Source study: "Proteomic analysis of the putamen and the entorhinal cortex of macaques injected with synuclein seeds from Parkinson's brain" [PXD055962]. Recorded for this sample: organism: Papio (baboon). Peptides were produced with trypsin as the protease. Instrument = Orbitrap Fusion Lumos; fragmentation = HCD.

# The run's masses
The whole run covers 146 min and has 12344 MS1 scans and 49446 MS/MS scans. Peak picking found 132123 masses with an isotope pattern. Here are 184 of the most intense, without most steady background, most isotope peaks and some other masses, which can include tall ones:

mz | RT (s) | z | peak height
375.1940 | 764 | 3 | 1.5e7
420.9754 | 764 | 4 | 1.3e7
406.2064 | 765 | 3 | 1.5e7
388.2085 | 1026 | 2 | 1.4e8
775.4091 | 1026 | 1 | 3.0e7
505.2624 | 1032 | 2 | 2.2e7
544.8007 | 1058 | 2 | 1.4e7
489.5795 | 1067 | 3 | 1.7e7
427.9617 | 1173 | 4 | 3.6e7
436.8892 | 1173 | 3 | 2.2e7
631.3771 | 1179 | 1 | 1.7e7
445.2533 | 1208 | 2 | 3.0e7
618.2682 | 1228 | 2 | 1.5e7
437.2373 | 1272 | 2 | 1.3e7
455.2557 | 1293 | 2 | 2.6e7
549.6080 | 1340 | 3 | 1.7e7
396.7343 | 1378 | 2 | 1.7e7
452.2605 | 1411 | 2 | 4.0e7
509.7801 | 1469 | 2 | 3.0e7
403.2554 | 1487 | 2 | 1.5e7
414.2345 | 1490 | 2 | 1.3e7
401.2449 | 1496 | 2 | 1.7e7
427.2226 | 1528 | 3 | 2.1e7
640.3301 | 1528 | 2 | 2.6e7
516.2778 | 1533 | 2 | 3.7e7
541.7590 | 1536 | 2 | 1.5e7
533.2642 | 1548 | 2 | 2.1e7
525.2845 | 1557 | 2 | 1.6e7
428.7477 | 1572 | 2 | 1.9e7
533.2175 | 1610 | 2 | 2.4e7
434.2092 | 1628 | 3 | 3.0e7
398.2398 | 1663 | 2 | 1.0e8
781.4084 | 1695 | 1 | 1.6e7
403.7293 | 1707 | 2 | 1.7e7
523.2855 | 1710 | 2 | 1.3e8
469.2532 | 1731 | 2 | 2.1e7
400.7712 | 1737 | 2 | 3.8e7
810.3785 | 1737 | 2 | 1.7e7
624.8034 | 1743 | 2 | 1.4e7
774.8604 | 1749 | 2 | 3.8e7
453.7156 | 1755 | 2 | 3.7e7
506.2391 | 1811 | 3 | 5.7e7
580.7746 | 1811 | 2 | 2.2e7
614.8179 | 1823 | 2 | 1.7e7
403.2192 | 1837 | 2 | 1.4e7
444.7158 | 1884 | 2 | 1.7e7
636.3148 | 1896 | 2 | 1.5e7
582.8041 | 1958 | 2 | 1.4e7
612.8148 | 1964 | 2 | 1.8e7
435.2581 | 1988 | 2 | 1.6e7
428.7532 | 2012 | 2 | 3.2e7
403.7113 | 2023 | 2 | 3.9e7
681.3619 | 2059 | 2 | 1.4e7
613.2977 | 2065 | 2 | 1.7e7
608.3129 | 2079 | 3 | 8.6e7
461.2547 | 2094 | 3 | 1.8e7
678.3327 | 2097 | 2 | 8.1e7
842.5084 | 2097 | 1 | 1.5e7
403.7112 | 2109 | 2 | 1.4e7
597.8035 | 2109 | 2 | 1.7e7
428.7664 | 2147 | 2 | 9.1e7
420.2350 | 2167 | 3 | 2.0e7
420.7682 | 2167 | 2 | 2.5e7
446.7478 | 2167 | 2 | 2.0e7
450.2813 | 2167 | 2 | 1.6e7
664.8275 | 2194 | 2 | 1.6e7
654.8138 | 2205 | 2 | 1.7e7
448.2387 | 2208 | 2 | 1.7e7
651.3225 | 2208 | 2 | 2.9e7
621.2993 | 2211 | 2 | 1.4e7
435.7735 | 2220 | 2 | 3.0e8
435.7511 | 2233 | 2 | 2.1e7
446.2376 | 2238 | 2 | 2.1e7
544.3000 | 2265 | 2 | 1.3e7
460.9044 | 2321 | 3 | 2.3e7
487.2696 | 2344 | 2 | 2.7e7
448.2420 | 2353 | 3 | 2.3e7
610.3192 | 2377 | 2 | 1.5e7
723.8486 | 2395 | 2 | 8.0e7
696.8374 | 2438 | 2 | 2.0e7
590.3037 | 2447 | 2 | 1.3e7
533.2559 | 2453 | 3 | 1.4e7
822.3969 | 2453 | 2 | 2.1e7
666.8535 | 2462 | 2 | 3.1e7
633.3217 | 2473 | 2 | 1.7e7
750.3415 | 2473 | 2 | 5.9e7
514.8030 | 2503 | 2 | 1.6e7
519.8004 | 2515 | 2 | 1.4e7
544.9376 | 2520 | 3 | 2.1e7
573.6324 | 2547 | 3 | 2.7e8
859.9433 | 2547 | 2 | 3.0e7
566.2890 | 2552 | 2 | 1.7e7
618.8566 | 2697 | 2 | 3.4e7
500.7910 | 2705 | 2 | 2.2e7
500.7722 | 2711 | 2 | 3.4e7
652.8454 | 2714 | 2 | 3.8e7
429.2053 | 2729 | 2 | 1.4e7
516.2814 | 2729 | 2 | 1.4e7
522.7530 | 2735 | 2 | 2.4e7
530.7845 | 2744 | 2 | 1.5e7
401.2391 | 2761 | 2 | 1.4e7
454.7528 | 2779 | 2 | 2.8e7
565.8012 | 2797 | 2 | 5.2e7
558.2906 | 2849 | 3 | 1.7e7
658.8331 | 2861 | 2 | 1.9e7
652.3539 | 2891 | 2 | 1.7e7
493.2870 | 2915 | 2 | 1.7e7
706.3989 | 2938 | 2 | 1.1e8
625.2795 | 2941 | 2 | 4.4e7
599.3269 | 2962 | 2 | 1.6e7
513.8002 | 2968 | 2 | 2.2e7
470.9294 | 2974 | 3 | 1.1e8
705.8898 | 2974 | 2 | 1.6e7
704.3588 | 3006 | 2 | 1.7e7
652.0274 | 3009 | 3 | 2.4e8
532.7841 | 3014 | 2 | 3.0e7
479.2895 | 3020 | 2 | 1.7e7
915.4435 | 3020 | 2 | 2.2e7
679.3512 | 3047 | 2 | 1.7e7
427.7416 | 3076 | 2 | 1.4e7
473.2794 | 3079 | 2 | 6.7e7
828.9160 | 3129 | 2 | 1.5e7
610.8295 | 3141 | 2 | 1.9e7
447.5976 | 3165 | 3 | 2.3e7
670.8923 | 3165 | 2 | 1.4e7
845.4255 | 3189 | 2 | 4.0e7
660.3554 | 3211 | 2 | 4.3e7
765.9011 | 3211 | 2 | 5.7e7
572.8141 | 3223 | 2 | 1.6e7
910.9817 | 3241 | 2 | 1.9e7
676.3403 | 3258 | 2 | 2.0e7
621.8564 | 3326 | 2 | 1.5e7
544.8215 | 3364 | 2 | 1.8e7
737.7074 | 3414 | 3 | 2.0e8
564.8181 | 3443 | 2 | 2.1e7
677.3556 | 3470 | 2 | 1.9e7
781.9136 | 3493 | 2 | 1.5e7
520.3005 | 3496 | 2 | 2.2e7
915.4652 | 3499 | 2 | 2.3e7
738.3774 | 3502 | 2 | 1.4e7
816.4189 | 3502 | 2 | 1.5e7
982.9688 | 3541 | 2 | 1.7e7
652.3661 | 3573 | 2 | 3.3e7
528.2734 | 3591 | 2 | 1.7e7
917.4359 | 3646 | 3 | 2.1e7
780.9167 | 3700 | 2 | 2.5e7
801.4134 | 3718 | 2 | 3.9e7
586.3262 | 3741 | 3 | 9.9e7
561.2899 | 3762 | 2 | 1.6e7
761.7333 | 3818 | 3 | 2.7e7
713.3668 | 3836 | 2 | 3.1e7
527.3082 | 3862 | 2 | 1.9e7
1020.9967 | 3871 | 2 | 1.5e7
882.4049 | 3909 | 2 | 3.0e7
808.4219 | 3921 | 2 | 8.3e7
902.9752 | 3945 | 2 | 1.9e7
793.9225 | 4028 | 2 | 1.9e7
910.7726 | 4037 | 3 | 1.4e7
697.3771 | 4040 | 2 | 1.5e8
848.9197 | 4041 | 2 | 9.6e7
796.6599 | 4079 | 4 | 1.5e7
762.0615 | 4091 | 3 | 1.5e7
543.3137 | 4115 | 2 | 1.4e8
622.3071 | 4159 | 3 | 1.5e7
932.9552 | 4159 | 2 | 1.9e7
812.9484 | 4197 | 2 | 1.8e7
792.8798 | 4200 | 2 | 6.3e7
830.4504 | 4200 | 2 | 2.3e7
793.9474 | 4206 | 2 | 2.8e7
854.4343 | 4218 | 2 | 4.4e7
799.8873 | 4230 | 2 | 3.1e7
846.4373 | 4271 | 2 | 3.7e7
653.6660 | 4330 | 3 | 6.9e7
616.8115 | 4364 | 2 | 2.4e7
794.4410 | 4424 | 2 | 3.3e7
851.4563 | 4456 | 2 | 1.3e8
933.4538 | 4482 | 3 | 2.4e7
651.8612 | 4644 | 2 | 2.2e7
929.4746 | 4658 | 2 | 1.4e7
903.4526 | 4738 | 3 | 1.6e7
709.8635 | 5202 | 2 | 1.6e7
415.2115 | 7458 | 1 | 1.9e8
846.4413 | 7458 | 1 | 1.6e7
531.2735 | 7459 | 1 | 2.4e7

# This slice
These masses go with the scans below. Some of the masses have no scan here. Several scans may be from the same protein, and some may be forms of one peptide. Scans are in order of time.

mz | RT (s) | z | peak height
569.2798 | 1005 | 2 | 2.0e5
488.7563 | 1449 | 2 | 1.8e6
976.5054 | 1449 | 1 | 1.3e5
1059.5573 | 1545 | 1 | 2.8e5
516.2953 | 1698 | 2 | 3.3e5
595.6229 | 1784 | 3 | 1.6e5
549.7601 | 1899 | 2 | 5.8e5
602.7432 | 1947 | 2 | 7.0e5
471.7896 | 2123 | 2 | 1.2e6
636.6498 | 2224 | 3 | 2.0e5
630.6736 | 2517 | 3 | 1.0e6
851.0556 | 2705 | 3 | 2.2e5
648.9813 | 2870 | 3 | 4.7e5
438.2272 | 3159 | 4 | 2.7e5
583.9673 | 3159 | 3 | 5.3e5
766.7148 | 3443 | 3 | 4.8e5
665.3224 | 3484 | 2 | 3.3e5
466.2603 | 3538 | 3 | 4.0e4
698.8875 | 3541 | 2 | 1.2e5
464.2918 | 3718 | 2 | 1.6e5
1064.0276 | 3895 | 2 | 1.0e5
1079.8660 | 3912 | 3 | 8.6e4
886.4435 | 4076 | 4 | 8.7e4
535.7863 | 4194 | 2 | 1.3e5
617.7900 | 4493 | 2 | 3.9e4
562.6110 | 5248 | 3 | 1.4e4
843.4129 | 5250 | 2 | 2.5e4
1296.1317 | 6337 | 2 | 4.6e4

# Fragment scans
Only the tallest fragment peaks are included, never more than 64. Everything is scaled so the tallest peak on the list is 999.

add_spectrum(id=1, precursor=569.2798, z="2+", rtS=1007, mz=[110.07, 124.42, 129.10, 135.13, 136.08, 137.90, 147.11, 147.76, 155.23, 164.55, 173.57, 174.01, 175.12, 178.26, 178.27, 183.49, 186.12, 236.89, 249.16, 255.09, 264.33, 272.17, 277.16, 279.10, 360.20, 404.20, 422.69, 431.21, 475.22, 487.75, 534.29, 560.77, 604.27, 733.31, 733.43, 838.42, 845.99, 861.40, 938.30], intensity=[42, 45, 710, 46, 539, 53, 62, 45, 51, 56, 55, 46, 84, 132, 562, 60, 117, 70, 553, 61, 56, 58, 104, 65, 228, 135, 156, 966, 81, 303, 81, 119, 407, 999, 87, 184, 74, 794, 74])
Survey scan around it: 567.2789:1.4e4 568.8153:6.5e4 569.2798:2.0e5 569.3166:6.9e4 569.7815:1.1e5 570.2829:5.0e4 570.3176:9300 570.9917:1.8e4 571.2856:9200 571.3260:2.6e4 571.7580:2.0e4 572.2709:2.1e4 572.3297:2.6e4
Assigned peaks:
175.12 → y1 +R
360.20 → y3 +AN
475.22 → y4 +D
604.27 → y5 +E
733.31 → y6 +E
861.40 → y7 +K
431.21 → y7++
487.75 → y8++ +L
277.16 → b2 +YL
534.29 → b4 +KE
422.69 → y7-NH3++
249.16 → a2
560.77 → precursor-NH3++
136.08 → imm Y
Matches:
1) YLKEEDANR (confidence 0.99)
Source protein: Cell adhesion molecule 2 (CADM2, A0A096N1T6, Papio anubis)

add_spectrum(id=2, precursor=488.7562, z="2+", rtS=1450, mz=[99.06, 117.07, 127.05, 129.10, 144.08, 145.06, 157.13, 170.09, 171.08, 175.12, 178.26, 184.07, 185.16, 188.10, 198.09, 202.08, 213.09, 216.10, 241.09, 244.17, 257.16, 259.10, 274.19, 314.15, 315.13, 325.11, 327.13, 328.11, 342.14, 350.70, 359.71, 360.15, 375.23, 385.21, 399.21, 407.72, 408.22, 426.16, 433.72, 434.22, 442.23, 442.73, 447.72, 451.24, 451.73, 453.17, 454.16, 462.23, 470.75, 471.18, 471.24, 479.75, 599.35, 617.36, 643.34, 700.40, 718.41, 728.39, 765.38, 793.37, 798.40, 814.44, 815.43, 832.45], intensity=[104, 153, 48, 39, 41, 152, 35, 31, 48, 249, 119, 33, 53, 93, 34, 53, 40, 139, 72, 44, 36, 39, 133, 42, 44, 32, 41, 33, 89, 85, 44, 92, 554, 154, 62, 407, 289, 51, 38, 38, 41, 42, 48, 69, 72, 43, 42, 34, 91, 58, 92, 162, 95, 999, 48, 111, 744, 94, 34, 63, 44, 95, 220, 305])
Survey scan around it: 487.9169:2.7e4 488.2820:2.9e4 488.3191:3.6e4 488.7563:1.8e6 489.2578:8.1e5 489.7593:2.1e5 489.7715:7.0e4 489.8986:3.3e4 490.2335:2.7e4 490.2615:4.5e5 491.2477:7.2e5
Assigned peaks:
175.12 → y1 +R
274.19 → y2 +V
375.23 → y3 +T
617.36 → y5 +EL
718.41 → y6 +T
359.71 → y6++
832.45 → y7 +N
145.06 → b2 +GS
259.10 → b3 +N
360.15 → b4 +T
257.16 → y2-NH3
599.35 → y5-H2O
700.40 → y6-H2O
350.70 → y6-H2O++
814.44 → y7-H2O
815.43 → y7-NH3
407.72 → y7-H2O++
408.22 → y7-NH3++
451.24 → y8-H2O++
451.73 → y8-NH3++
127.05 → b2-H2O
241.09 → b3-H2O
342.14 → b4-H2O
471.18 → b5-H2O
117.07 → a2
479.75 → precursor-H2O++
184.07 → internal SN-H2O
188.10 → internal NT-CO
198.09 → internal NT-H2O
202.08 → internal SN
216.10 → internal NT
Matches:
1) GSNTELTVR (confidence 0.99)
Source protein: Neural cell adhesion molecule 2 (NCAM2, A0A096NAB5, Papio anubis)

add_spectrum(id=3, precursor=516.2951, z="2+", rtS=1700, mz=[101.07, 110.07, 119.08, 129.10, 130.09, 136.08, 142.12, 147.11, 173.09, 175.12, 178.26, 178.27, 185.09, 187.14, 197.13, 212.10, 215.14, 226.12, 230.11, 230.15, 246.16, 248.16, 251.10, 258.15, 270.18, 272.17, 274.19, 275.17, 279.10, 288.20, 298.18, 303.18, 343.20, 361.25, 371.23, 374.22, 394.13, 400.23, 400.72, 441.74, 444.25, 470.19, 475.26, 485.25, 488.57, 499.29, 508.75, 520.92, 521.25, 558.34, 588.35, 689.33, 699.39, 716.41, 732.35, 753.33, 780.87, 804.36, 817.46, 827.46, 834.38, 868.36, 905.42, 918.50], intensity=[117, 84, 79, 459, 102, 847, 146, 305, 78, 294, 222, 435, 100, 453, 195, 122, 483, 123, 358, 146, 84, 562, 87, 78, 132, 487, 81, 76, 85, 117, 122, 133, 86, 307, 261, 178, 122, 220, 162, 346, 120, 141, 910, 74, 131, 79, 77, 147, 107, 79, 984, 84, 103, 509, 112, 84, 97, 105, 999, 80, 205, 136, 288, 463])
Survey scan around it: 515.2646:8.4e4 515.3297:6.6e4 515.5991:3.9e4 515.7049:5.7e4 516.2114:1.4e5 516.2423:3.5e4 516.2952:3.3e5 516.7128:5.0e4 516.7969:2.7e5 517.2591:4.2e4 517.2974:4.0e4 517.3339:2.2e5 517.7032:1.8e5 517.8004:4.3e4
Assigned peaks:
175.12 → y1 +R
246.16 → y2 +A
303.18 → y3 +G
374.22 → y4 +A
475.26 → y5 +T
588.35 → y6 +I
716.41 → y7 +Q
817.46 → y8 +T
918.50 → y9 +T
215.14 → b2 +IT
444.25 → b4 +TQ
400.23 → y8-H2O++
197.13 → b2-H2O
298.18 → b3-H2O
187.14 → a2
173.09 → internal TA
212.10 → internal TQ-H2O
230.11 → internal TQ
343.20 → internal TQI
101.07 → imm Q
Matches:
1) ITTQITAGAR (confidence 0.99)
Source protein: Neurexin-1 (NRXN1, A0A2I3N6C4, Papio anubis)

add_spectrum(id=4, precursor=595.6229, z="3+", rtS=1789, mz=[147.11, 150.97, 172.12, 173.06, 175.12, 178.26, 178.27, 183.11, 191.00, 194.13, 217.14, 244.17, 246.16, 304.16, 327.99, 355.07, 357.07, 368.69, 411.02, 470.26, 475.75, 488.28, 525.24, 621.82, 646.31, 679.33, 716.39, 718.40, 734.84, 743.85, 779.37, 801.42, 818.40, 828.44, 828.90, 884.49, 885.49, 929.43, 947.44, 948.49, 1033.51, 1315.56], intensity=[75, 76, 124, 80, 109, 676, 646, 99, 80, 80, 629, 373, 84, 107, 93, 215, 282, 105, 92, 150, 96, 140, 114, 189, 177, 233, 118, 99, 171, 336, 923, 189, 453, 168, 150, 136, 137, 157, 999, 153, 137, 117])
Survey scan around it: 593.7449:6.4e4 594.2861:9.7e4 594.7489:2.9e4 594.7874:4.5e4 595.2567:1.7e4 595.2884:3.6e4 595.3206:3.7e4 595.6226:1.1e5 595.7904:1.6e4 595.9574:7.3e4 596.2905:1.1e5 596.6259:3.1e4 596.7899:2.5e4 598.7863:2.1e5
Assigned peaks:
147.11 → y1 +K
244.17 → y2 +P
470.26 → y4 +PE
828.44 → y7 +KTE
621.82 → y11++
679.33 → y12++ +D
743.85 → y13++ +E
779.37 → y14++ +A
828.90 → y15++ +V
734.84 → y13-H2O++
525.24 → b6-H2O
Matches:
1) GAVAEDGDELKTEPEPK (confidence 0.99)
Source protein: DNA repair nuclease/redox regulator APEX1 (APEX1, A0A096NNL1, Papio anubis)

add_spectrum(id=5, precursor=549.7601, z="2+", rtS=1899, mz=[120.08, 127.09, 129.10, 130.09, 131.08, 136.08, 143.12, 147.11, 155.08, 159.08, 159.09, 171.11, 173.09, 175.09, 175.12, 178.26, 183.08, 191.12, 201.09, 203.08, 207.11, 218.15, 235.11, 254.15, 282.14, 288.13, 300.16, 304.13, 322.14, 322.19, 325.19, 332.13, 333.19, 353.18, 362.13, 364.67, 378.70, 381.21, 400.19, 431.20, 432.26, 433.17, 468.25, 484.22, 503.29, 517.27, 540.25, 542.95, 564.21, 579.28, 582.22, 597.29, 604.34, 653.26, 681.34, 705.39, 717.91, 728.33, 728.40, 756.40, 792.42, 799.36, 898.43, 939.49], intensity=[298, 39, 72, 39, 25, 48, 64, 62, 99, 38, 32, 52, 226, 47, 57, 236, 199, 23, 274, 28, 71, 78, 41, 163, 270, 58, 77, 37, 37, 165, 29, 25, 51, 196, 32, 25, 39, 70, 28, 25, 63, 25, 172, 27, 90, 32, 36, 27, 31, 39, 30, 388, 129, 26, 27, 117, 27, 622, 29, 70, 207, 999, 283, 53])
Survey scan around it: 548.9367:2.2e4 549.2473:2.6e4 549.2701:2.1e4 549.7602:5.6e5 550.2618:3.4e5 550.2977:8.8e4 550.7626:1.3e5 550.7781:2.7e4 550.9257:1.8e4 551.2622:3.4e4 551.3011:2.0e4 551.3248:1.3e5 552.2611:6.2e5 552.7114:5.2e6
Assigned peaks:
147.11 → y1 +K
218.15 → y2 +A
381.21 → y3 +Y
468.25 → y4 +S
597.29 → y5 +E
728.33 → y6 +M
364.67 → y6++
799.36 → y7 +A
400.19 → y7++
898.43 → y8 +V
201.09 → b2 +EA
300.16 → b3 +V
129.10 → y1-H2O
130.09 → y1-NH3
579.28 → y5-H2O
183.08 → b2-H2O
282.14 → b3-H2O
353.18 → b4-H2O
484.22 → b5-H2O
173.09 → a2
143.12 → internal AV-CO
171.11 → internal AV
175.09 → internal AM-CO
203.08 → internal AM
207.11 → internal YA-CO
235.11 → internal YA
304.13 → internal SYA-H2O
322.14 → internal SYA
332.13 → internal AME
431.20 → internal VAME
136.08 → imm Y
Matches:
1) EAVAMESYAK (confidence 0.99)
Source protein: T-complex protein 1 subunit beta (CCT2, A0A2I3MAV7, Papio anubis)

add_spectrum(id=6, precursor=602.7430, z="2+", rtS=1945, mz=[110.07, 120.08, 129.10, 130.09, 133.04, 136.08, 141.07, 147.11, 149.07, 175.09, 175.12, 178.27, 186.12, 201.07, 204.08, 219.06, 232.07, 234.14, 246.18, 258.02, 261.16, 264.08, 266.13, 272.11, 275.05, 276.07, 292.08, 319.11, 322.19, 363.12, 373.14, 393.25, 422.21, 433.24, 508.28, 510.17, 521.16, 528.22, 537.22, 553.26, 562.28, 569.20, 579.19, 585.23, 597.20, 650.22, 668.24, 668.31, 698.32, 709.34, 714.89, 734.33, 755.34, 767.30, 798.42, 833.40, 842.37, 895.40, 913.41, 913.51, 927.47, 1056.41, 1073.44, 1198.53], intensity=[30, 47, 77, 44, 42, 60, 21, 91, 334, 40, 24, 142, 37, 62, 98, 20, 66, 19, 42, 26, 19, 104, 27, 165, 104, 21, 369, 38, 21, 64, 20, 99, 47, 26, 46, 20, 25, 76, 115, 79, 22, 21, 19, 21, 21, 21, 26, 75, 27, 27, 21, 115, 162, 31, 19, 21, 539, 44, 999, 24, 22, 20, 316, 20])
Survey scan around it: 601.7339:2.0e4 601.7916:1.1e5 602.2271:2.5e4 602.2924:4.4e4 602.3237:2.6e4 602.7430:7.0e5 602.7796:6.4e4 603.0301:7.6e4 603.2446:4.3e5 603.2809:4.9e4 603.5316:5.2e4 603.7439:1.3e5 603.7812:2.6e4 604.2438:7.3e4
Assigned peaks:
147.11 → y1 +K
246.18 → y2 +V
393.25 → y3 +F
508.28 → y4 +D
668.31 → y5 +C[+57.0215]
755.34 → y6 +S
842.37 → y7 +S
913.41 → y8 +A
1073.44 → y9 +C[+57.0215]
537.22 → y9++
292.08 → b2 +MC[+57.0215]
363.12 → b3 +A
129.10 → y1-H2O
130.09 → y1-NH3
895.40 → y8-H2O
1056.41 → y9-NH3
528.22 → y9-H2O++
264.08 → a2
204.08 → internal C[+57.0215]A-CO
232.07 → internal C[+57.0215]A
276.07 → internal C[+57.0215]D
319.11 → internal C[+57.0215]AS
510.17 → internal SC[+57.0215]DF
120.08 → imm F
133.04 → imm C(cam)
Matches:
1) MC[+57.0215]ASSC[+57.0215]DFVK (confidence 0.99)
Source protein: Lymphocyte antigen 6H (LY6H, A0A2I3LZX1, Papio anubis)

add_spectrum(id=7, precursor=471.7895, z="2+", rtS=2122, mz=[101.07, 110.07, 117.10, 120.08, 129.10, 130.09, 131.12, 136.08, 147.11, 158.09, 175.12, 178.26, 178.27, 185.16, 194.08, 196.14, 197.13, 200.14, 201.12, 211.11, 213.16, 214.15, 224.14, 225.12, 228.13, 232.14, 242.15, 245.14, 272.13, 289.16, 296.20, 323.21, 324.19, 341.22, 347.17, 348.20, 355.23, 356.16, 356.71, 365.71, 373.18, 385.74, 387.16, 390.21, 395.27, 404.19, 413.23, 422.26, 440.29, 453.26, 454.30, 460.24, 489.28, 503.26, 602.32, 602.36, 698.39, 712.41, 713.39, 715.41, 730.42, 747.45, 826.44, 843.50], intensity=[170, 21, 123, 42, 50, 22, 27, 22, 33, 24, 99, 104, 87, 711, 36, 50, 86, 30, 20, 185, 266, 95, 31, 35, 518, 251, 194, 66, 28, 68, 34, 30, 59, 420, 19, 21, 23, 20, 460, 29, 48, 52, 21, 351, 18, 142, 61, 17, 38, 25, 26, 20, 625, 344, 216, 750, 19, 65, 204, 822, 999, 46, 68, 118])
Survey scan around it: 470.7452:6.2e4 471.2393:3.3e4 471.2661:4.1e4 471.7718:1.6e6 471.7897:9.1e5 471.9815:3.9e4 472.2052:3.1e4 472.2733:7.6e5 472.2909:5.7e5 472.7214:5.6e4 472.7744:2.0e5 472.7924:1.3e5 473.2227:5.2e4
Assigned peaks:
175.12 → y1 +R
289.16 → y2 +N
390.21 → y3 +T
489.28 → y4 +V
245.14 → y4++
602.36 → y5 +I
730.42 → y6 +Q
365.71 → y6++
843.50 → y7 +L
422.26 → y7++
213.16 → b2 +VL
341.22 → b3 +Q
454.30 → b4 +I
158.09 → y1-NH3
272.13 → y2-NH3
373.18 → y3-NH3
712.41 → y6-H2O
713.39 → y6-NH3
356.71 → y6-H2O++
323.21 → b3-H2O
324.19 → b3-NH3
185.16 → a2
201.12 → internal VT
214.15 → internal LQ-CO
242.15 → internal LQ
355.23 → internal LQI
101.07 → imm Q
Matches:
1) VLQIVTNR (confidence 0.99)
Source protein: AP-2 complex subunit alpha (AP2A1, A0A2I3LTA7, Papio anubis)
Further peaks fit a co-eluting peptide: VQLVVGDGR/2 at m/z 471.77, with b2 228.13, y2 232.14, y3 347.17, y4 404.19, b4 440.29, y5 503.26, y6 602.32, y7 715.41

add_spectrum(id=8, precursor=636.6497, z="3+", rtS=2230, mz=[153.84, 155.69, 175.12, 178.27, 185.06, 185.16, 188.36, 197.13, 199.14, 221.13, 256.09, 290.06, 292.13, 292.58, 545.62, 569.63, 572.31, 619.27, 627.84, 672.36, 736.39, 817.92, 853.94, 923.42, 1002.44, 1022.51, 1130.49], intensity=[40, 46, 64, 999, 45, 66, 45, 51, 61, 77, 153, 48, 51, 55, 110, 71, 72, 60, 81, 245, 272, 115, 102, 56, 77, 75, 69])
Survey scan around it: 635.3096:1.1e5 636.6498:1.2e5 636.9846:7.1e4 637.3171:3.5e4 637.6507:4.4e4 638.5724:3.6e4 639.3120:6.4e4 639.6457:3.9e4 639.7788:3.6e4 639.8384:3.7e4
Assigned peaks:
175.12 → y1 +R
572.31 → y10++
672.36 → y12++ +SI
736.39 → y13++ +Q
817.92 → y14++ +Y
545.62 → y14+++
185.06 → b2-H2O
256.09 → b3-H2O
Matches:
1) DSAYQSIAHYRPVSASR (confidence 0.90)
Source protein: Emerin (EMD, A9CB58, Papio anubis)

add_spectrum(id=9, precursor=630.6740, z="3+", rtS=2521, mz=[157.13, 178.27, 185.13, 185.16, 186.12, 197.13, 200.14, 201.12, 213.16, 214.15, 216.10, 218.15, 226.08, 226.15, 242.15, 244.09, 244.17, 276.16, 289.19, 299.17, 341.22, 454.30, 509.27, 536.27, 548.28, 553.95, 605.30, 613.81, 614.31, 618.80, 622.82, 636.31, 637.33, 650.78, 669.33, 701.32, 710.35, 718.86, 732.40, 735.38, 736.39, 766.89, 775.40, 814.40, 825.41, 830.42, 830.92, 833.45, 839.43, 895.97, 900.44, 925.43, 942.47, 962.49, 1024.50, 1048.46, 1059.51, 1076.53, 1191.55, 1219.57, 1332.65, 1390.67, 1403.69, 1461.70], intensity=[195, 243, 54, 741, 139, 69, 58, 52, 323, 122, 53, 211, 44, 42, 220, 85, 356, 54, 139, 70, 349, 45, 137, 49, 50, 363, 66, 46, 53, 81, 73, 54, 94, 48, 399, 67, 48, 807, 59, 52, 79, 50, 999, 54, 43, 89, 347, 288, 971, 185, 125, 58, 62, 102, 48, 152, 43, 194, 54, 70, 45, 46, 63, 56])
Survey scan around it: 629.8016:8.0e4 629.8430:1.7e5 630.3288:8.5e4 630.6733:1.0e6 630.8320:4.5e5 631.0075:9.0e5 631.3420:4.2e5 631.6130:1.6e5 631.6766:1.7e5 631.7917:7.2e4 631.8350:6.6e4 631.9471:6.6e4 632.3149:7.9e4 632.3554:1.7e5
Relative to scan 7, the neutral mass is about 947.44 Da heavier. Shared peaks include scan 7's b2, b3 and b4. Moved by the same mass, divided by the ion's charge: scan 7's y4++ to 718.86 (y13++ here), y6++ to 839.43 (y15++ here), y7++ to 895.97 (y16++ here).
Assigned peaks:
218.15 → y2 +AK
289.19 → y3 +A
509.27 → y5 +GY
637.33 → y6 +Q
736.39 → y7 +V
618.80 → y11++
669.33 → y12++ +T
718.86 → y13++ +V
775.40 → y14++ +I
839.43 → y15++ +Q
895.97 → y16++ +L
213.16 → b2 +VL
341.22 → b3 +Q
454.30 → b4 +I
200.14 → y2-H2O
201.12 → y2-NH3
1219.57 → y11-NH3
710.35 → y13-NH3++
766.89 → y14-NH3++
830.42 → y15-H2O++
830.92 → y15-NH3++
185.16 → a2
214.15 → internal LQ-CO
216.10 → internal TN
242.15 → internal LQ
Matches:
1) VLQIVTNRDDVQGYAAK (confidence 0.99)
Source protein: AP-2 complex subunit alpha (AP2A1, A0A2I3LTA7, Papio anubis)
Further peaks fit a co-eluting peptide: ALNEGGFQSIPK/2 at m/z 630.83, with b2 185.13, y2 244.17, b3 299.17, y8 833.45, y9 962.49, y10 1076.53

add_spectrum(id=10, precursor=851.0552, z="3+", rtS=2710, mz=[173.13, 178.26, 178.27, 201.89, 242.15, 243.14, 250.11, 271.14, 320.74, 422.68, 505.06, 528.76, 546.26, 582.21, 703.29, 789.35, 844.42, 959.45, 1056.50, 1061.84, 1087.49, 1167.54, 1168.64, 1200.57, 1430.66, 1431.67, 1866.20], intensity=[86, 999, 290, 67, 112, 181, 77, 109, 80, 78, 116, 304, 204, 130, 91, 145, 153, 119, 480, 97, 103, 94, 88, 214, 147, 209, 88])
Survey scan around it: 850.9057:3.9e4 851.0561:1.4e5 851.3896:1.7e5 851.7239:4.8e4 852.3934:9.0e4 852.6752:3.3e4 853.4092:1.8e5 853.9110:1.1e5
Assigned peaks:
546.26 → y5
789.35 → y7 +QN[+0.9840]
959.45 → y9 +GL
1056.50 → y10 +P
528.76 → y10++
1200.57 → y12 +GS
1430.66 → y14 +ET
242.15 → b2 +LQ
1431.67 → y14 isotope
Matches:
1) LQSTEFSPSGSETGSPGLQN[+0.9840]GEGQR (confidence 0.90)
Source protein: Dematin (DMTN, A0A2I3N387, Papio anubis)

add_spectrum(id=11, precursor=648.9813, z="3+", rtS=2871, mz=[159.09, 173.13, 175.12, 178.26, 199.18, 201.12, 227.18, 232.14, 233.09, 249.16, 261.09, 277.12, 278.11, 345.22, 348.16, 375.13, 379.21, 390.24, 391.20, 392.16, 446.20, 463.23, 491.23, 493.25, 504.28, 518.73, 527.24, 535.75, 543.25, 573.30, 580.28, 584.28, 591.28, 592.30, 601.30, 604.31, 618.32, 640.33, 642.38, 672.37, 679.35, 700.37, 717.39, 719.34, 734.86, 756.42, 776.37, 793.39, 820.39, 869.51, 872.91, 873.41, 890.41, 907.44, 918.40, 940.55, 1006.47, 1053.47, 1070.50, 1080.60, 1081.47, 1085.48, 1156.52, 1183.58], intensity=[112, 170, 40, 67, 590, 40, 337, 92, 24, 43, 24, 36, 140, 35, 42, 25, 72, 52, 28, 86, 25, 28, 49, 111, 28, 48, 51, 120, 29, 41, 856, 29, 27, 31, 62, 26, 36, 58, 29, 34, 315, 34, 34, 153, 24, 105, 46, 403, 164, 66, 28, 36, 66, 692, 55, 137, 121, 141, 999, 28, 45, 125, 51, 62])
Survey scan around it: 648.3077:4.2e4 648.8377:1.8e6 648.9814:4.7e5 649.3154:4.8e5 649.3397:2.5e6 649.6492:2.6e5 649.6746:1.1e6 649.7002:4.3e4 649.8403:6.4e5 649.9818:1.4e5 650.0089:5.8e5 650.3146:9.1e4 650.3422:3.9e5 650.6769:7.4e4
Assigned peaks:
1085.48 → y9
543.25 → y9++
1156.52 → y10 +A
734.86 → y13++ +ALQ
872.91 → y15++ +FE
201.12 → b2 +TV
173.13 → a2
873.41 → y15++ isotope
Matches:
1) TVFEALQAPAC[+57.0215]HENMVK (confidence 0.90)
Source protein: AP-2 complex subunit alpha (AP2A1, A0A2I3LTA7, Papio anubis)
Further peaks fit a co-eluting peptide: LLYNNVSNFGR/2 at m/z 648.84, with y1 175.12, b2 227.18, y2 232.14, y3 379.21, b3 390.24, y4 493.25, b4 504.28, y5 580.28, b5 618.32, y6 679.35, b6 717.39, y7 793.39, y8 907.44, y9 1070.50, y10 1183.58

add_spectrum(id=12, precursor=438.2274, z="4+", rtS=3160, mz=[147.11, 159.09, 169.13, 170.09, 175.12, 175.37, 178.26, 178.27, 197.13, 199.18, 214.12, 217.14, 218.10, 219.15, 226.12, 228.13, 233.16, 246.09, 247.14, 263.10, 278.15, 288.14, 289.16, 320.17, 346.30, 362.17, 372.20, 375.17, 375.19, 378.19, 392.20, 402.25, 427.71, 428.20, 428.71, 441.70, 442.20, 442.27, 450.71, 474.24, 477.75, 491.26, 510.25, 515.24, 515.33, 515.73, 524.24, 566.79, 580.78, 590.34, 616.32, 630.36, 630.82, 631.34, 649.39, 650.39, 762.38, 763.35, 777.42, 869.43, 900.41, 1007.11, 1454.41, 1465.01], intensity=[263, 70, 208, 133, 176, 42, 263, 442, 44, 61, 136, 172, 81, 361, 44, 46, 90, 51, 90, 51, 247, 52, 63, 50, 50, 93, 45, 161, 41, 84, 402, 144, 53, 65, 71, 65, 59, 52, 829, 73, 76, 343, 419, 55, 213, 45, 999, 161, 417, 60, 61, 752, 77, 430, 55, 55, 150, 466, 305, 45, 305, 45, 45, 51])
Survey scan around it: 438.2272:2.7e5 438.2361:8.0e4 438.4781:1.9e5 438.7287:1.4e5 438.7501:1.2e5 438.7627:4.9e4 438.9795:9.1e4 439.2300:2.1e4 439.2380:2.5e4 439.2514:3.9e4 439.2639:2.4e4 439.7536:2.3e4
Assigned peaks:
147.11 → y1 +K
278.15 → y2 +M
392.20 → y3 +N
491.26 → y4 +V
590.34 → y5 +V
320.17 → b2 +YR
763.35 → b5 +EWQ
900.41 → b6 +H
450.71 → b6++
524.24 → b7++ +F
580.78 → b8++ +L
375.17 → y3-NH3
474.24 → y4-NH3
441.70 → b6-H2O++
442.20 → b6-NH3++
515.24 → b7-H2O++
515.73 → b7-NH3++
214.12 → internal VN
218.10 → internal NM-CO
246.09 → internal NM
159.09 → imm W
Matches:
1) YREWQHFLVVNMK (confidence 0.99)
Source protein: Phosphatidylethanolamine-binding protein 1 (PEBP1, A0A2I3LVY0, Papio anubis)
Further peaks fit a co-eluting peptide: VFDLLNR/2 at m/z 438.75, with y1 175.12, b2 247.14, y2 289.16, b3 362.17, y3 402.25, y4 515.33, y5 630.36, y6 777.42

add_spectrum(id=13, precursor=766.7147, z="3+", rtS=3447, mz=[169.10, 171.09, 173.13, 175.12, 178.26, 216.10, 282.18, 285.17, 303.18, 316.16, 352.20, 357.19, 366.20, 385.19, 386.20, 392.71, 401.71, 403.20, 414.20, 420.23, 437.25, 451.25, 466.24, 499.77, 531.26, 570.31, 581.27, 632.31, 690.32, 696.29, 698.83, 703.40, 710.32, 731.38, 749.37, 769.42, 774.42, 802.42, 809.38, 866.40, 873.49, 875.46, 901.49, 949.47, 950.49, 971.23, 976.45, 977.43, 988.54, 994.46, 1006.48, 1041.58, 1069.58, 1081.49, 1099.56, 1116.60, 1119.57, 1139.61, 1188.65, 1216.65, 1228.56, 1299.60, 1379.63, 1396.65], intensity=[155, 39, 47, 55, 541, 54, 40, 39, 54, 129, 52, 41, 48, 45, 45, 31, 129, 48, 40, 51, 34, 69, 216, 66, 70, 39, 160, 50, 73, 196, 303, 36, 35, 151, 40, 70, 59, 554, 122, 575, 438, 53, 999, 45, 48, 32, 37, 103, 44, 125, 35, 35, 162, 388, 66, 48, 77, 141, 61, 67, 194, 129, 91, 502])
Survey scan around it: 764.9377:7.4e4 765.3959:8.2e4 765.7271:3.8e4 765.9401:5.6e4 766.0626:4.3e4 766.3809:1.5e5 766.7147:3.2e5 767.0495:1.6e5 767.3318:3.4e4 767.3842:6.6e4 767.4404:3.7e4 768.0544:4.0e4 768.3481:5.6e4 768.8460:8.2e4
Assigned peaks: none
Matches: no reliable match
A peptide near this m/z would explain some peaks: QRPYSVAVPAFSQGLDDYGAR/3 at m/z 766.38, with y1 175.12, b2 285.17, y3 303.18, y4 466.24, y5 581.27, b5 632.31, y6 696.29, b6 731.38, b7 802.42, y7 809.38, y8 866.40, b8 901.49, y9 994.46, b10 1069.58, y10 1081.49, b11 1216.65, y11 1228.56, y12 1299.60, y13 1396.65

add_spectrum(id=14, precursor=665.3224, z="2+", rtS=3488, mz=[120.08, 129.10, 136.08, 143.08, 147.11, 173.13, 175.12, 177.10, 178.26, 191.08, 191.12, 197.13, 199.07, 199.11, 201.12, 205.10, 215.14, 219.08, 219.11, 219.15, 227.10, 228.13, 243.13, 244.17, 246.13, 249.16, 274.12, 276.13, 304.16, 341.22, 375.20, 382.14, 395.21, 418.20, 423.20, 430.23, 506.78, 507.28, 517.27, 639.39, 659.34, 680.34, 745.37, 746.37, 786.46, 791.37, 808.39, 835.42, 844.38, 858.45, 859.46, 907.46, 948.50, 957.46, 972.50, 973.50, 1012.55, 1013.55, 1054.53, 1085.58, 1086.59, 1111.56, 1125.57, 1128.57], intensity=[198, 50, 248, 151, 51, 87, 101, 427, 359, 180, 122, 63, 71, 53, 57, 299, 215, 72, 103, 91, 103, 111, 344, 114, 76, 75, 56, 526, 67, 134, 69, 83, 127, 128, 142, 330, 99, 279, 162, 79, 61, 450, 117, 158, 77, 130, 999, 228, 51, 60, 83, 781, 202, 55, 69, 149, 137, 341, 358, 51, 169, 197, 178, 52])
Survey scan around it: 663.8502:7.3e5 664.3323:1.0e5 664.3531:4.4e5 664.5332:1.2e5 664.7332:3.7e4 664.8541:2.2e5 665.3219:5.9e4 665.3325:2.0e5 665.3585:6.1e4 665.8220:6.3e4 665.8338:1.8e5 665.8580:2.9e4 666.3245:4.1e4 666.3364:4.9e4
Assigned peaks:
147.11 → y1 +K
244.17 → y2 +P
835.42 → y7
948.50 → y8 +L
1111.56 → y9 +Y
219.08 → b2 +SM
382.14 → b3 +Y
129.10 → y1-H2O
191.08 → a2
136.08 → imm Y
Matches:
1) SMYLDIEYAPK (confidence 0.90)
Source protein: Neural cell adhesion molecule 2 (NCAM2, A0A096NAB5, Papio anubis)
Further peaks fit a co-eluting peptide: GFAFVQYVNER/2 at m/z 665.33, with y1 175.12, b2 205.10, b3 276.13, y2 304.16, y3 418.20, b4 423.20, y4 517.27, y5 680.34, y6 808.39, y7 907.46, y8 1054.53, y9 1125.57

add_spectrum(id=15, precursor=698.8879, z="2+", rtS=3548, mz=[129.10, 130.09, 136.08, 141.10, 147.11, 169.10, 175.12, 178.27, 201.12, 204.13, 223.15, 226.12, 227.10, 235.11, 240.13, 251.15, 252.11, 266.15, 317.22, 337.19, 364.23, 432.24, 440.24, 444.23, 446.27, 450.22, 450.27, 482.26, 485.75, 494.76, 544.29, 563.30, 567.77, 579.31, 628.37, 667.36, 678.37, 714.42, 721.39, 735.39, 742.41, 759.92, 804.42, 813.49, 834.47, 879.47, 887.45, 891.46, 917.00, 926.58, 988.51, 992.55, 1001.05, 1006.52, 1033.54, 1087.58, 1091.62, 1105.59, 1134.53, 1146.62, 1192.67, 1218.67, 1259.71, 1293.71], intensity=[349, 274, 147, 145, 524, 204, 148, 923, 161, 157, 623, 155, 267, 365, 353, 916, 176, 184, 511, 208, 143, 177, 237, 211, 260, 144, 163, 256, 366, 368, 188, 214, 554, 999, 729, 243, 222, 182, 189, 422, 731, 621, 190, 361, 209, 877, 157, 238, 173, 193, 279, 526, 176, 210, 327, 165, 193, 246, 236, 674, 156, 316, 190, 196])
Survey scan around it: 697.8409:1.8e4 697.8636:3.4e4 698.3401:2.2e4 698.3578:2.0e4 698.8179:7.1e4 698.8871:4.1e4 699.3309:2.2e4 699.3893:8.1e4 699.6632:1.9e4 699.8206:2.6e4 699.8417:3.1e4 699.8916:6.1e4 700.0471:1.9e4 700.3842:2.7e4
Assigned peaks:
147.11 → y1 +K
450.22 → y4 +ESS
563.30 → y5 +I
1033.54 → y9
1146.62 → y10 +I
1259.71 → y11 +L
251.15 → b2 +HL
364.23 → b3 +I
721.39 → b6 +EDL
834.47 → b7 +I
129.10 → y1-H2O
130.09 → y1-NH3
223.15 → a2
Matches:
1) HLIEDLIIESSK (confidence 0.99)
Source protein: Dematin (DMTN, A0A2I3N387, Papio anubis)

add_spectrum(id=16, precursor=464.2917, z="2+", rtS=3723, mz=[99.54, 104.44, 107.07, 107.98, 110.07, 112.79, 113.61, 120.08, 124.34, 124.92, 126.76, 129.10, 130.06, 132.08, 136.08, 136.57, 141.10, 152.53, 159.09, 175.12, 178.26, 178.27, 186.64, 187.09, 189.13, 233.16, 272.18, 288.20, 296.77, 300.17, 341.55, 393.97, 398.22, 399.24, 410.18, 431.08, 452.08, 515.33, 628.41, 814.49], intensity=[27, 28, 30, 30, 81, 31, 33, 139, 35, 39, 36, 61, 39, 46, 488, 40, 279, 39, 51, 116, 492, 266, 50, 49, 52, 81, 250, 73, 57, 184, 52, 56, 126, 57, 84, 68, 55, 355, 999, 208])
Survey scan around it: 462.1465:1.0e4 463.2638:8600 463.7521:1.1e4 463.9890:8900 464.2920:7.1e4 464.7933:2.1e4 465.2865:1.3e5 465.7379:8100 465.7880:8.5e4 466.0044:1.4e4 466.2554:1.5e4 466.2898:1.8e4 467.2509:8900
Assigned peaks:
175.12 → y1 +R
288.20 → y2 +I
515.33 → y4 +NL
628.41 → y5 +L
300.17 → b2 +WL
272.18 → a2
159.09 → imm W
Matches:
1) WLLNLIR (confidence 0.90)
Source protein: Nuclear RNA export factor 3 (NXF3, A0A2I3NFW7, Papio anubis)

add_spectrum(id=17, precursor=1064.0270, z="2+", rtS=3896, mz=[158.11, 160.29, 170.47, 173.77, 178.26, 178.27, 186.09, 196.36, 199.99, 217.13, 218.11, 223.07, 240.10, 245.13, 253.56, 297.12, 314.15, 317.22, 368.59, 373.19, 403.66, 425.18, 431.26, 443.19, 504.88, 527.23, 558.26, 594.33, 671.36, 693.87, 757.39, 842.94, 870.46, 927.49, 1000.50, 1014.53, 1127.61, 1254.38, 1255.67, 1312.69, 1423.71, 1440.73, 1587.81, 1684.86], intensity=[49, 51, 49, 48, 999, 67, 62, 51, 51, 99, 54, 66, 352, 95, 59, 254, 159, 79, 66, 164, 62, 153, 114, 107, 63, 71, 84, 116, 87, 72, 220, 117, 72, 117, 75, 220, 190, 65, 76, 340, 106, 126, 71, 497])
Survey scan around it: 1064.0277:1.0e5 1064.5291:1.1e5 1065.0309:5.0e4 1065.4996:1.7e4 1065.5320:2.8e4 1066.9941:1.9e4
Assigned peaks:
317.22 → y3 +GLK
431.26 → y4 +N
594.33 → y5 +Y
757.39 → y6 +Y
870.46 → y7 +L
927.49 → y8 +G
1014.53 → y9 +S
1127.61 → y10 +L
1255.67 → y11 +Q
1312.69 → y12 +G
1440.73 → y13 +Q
1587.81 → y14 +F
1684.86 → y15 +P
842.94 → y15++
443.19 → b4
1423.71 → y13-NH3
240.10 → b2-H2O
297.12 → b3-H2O
425.18 → b4-H2O
186.09 → internal QG
217.13 → internal PF-CO
245.13 → internal PF
314.15 → internal QGQ
373.19 → internal QPF
558.26 → internal PFQGQ
Matches:
1) EQGQPFQGQLSGLYYNGLK (confidence 0.99)
Source protein: Neurexin-1 (NRXN1, A0A2I3N6C4, Papio anubis)

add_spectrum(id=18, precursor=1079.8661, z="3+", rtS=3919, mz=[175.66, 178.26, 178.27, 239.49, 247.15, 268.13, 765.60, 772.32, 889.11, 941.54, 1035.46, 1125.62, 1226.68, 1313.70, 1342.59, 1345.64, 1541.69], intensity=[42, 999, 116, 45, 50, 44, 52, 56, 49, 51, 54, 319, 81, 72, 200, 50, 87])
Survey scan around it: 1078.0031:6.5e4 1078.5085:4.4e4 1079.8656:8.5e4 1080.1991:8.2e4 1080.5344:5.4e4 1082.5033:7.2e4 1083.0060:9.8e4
Assigned peaks:
941.54 → y9
1125.62 → y11 +PS
1226.68 → y12 +T
1313.70 → y13 +S
772.32 → b7
1342.59 → b13
Matches:
1) RDPSSNDIN[+0.9840]GGVEPTPSTVSTPSPSADLLGLR (confidence 0.60)
Source protein: AP-2 complex subunit alpha (AP2A1, A0A2I3LTA7, Papio anubis), if the peptide is right

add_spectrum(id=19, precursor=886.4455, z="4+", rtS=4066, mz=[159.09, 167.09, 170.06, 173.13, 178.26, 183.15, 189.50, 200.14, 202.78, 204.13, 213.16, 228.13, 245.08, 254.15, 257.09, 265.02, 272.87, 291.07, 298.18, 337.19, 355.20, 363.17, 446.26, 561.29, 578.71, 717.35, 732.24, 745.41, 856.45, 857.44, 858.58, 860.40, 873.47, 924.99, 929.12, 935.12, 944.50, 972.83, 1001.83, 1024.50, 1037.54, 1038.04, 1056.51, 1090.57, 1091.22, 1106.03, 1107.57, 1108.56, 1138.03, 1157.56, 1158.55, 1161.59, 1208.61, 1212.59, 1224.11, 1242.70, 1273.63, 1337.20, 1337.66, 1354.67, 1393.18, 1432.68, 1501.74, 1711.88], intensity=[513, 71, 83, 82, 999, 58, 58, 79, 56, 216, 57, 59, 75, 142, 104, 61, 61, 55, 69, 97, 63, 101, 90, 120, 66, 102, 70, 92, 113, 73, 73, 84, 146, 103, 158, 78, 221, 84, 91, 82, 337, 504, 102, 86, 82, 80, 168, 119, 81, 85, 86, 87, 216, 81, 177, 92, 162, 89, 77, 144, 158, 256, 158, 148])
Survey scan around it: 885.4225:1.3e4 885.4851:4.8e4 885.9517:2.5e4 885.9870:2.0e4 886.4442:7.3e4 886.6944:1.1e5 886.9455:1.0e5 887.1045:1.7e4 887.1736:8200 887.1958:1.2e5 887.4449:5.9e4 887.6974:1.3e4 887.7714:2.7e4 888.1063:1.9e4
Assigned peaks:
204.13 → y2 +GK
446.26 → y4 +EL
561.29 → y5 +D
745.41 → y7 +AL
873.47 → y9 +GA
944.50 → y10 +A
1107.57 → y11 +Y
1208.61 → y12 +T
1501.74 → y14 +H[+57.0215]V
1711.88 → y16 +PL
856.45 → y16++
924.99 → y17++ +H
1037.54 → y19++ +PQ
1337.66 → y24++
1090.57 → y30+++
1212.59 → b11
1393.18 → y25-NH3++
298.18 → internal PLS
355.20 → internal SGPL
363.17 → internal PQH
159.09 → imm W
1038.04 → y19++ isotope
Matches:
1) WSGPLSLQEVDEQPQHPLH[+57.0215]VTYAGAALDELGK (confidence 0.35)
Source protein: Phosphatidylethanolamine-binding protein 1 (PEBP1, A0A2I3LVY0, Papio anubis), if the peptide is right

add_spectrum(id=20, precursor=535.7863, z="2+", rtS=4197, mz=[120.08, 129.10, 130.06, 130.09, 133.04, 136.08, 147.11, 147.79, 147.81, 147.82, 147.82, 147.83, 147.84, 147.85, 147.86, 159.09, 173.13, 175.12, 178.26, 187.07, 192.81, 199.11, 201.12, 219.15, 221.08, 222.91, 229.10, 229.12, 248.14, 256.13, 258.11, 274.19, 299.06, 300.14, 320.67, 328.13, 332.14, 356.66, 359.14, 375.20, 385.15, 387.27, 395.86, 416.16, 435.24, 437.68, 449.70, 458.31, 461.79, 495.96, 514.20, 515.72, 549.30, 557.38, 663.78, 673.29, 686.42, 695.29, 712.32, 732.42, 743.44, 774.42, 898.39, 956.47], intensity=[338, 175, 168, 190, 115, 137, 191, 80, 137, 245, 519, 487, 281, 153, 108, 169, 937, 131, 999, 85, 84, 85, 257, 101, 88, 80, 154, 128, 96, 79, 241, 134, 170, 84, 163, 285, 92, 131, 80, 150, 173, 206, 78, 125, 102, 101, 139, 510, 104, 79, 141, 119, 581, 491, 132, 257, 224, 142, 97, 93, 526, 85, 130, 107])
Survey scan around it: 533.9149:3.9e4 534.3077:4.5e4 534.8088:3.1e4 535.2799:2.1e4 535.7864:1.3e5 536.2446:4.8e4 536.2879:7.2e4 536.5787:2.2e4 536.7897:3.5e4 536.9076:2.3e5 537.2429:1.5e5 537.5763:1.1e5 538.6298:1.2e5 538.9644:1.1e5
Assigned peaks:
175.12 → y1 +R
274.19 → y2 +V
387.27 → y3 +I
458.31 → y4 +A
557.38 → y5 +V
686.42 → y6 +E
743.44 → y7 +G
328.13 → b3 +C[+39.9949]IA
385.15 → b4 +G
514.20 → b5 +E
229.10 → a2
300.14 → a3
258.11 → internal AGE
Matches:
1) C[+39.9949]IAGEVAIVR (confidence 0.70)
Source protein: RAVE complex protein Rav1 C-terminal domain-containing protein (A0A096NM36, Papio anubis), if the peptide is right

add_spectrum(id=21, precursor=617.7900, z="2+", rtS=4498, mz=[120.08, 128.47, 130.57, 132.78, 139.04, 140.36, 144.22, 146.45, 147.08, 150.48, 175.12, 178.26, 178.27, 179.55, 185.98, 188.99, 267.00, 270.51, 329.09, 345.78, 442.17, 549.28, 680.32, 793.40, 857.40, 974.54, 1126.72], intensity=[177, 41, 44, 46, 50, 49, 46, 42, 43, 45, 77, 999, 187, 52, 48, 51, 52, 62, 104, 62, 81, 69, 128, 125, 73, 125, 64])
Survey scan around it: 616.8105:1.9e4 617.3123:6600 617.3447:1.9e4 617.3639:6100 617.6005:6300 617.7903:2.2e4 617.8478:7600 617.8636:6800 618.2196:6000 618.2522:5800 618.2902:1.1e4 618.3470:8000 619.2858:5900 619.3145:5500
Assigned peaks:
175.12 → y1 +R
549.28 → y4 +C[+57.0215]IT
680.32 → y5 +M
793.40 → y6 +L
329.09 → b3 +[-17.0265]-QC[+57.0215]G
442.17 → b4 +L
Matches:
1) [-17.0265]-QC[+57.0215]GLLMC[+57.0215]ITR (confidence 0.99)
Source protein: Neural cell adhesion molecule 2 (NCAM2, A0A096NAB5, Papio anubis)

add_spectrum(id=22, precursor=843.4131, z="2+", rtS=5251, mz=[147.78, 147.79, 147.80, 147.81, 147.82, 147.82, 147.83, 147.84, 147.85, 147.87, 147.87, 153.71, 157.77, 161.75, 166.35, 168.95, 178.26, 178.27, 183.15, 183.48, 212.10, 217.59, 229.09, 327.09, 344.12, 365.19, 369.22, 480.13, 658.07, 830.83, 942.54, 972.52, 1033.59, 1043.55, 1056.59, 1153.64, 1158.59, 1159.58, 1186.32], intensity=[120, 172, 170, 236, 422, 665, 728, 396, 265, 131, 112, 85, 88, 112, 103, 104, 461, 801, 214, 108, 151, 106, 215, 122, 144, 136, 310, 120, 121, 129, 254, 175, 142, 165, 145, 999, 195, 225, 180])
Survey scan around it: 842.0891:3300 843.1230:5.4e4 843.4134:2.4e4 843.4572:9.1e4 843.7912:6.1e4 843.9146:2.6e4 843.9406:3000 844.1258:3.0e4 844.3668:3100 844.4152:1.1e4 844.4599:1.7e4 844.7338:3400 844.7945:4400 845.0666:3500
Assigned peaks:
365.19 → y3 +SMK
972.52 → y8
1043.55 → y9 +A
1158.59 → y10 +D
229.09 → b2 +NN
344.12 → b3 +D
327.09 → b3-NH3
Matches:
1) NNDALDAALFYLSMK (confidence 0.90)
Source protein: RAVE complex protein Rav1 C-terminal domain-containing protein (A0A096NM36, Papio anubis)

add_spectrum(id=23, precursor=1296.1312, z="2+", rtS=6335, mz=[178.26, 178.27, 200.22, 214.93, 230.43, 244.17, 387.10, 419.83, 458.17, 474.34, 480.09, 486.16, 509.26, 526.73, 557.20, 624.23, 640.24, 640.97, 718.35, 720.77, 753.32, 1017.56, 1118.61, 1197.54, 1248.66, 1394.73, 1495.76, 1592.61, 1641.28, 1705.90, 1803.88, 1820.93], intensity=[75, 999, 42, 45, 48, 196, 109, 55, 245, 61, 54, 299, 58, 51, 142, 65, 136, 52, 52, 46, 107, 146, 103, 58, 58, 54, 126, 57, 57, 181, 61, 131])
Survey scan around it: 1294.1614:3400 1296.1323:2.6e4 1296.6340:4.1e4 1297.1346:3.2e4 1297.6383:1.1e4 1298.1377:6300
Assigned peaks:
244.17 → y2 +PK
1017.56 → y9
1118.61 → y10 +T
1495.76 → y13 +TFE
1705.90 → y15 +PI
1820.93 → y16 +D
387.10 → b3 +C[+57.0215]EN[-17.0265]
486.16 → b4 +V
557.20 → b5 +A
1197.54 → b11
640.24 → b6-H2O
753.32 → b7-H2O
458.17 → a4
Matches:
1) C[+57.0215]EN[-17.0265]VATLDPITFETPESFISLPK (confidence 0.40)
Source protein: Neurexin-1 (NRXN1, A0A2I3N6C4, Papio anubis), if the peptide is right

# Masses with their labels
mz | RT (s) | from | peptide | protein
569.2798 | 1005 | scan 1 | YLKEEDANR | CADM2
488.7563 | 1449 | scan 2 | GSNTELTVR | NCAM2
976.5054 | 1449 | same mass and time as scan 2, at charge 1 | GSNTELTVR | NCAM2
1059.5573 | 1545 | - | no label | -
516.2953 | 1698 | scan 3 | ITTQITAGAR | NRXN1
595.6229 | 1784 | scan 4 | GAVAEDGDELKTEPEPK | APEX1
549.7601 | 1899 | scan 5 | EAVAMESYAK | CCT2
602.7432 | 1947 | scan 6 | MC[+57.0215]ASSC[+57.0215]DFVK | LY6H
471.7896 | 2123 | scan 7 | VLQIVTNR | AP2A1
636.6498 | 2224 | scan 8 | DSAYQSIAHYRPVSASR | EMD
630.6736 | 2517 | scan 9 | VLQIVTNRDDVQGYAAK | AP2A1
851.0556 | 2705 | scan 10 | LQSTEFSPSGSETGSPGLQN[+0.9840]GEGQR | DMTN
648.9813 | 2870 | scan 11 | TVFEALQAPAC[+57.0215]HENMVK | AP2A1
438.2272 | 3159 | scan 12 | YREWQHFLVVNMK | PEBP1
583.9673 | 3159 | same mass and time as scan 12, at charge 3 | YREWQHFLVVNMK | PEBP1
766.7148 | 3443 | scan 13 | no label | -
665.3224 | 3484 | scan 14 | SMYLDIEYAPK | NCAM2
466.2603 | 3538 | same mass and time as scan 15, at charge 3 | HLIEDLIIESSK | DMTN
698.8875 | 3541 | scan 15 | HLIEDLIIESSK | DMTN
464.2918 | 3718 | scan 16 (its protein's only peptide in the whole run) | WLLNLIR | NXF3 (rests on one peptide)
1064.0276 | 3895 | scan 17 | EQGQPFQGQLSGLYYNGLK | NRXN1
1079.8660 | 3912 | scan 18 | RDPSSNDIN[+0.9840]GGVEPTPSTVSTPSPSADLLGLR (uncertain) | AP2A1, if the peptide is right
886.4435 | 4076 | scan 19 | WSGPLSLQEVDEQPQHPLH[+57.0215]VTYAGAALDELGK (only a guess) | PEBP1, if the peptide is right
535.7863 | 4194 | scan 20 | C[+39.9949]IAGEVAIVR (uncertain) | RAVE complex protein Rav1 C-terminal domain-containing protein (A0A096NM36), if the peptide is right
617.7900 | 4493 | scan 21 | [-17.0265]-QC[+57.0215]GLLMC[+57.0215]ITR | NCAM2
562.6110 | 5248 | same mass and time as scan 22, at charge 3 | NNDALDAALFYLSMK | RAVE complex protein Rav1 C-terminal domain-containing protein (A0A096NM36)
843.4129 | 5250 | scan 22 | NNDALDAALFYLSMK | RAVE complex protein Rav1 C-terminal domain-containing protein (A0A096NM36)
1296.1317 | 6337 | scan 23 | C[+57.0215]EN[-17.0265]VATLDPITFETPESFISLPK (only a guess) | NRXN1, if the peptide is right

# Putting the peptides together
- Scans 2, 14 and 21: 3 peptides of Neural cell adhesion molecule 2 (NCAM2, A0A096NAB5, Papio anubis). These scans cover residues 261-269, 392-402 and 728-737 of its 837 residues.
- Scans 3 and 17: 2 peptides of Neurexin-1 (NRXN1, A0A2I3N6C4, Papio anubis). These scans cover residues 1009-1018 and 1288-1306 of its 1507 residues. Scan 23 may belong here too.
- Scans 7, 9 and 11: 3 peptides of AP-2 complex subunit alpha (AP2A1, A0A2I3LTA7, Papio anubis). These scans cover residues 465-498 of its 977 residues. Scan 18 may belong here too.
- Scans 10 and 15: 2 peptides of Dematin (DMTN, A0A2I3N387, Papio anubis). These scans cover residues 161-172 and 301-325 of its 405 residues.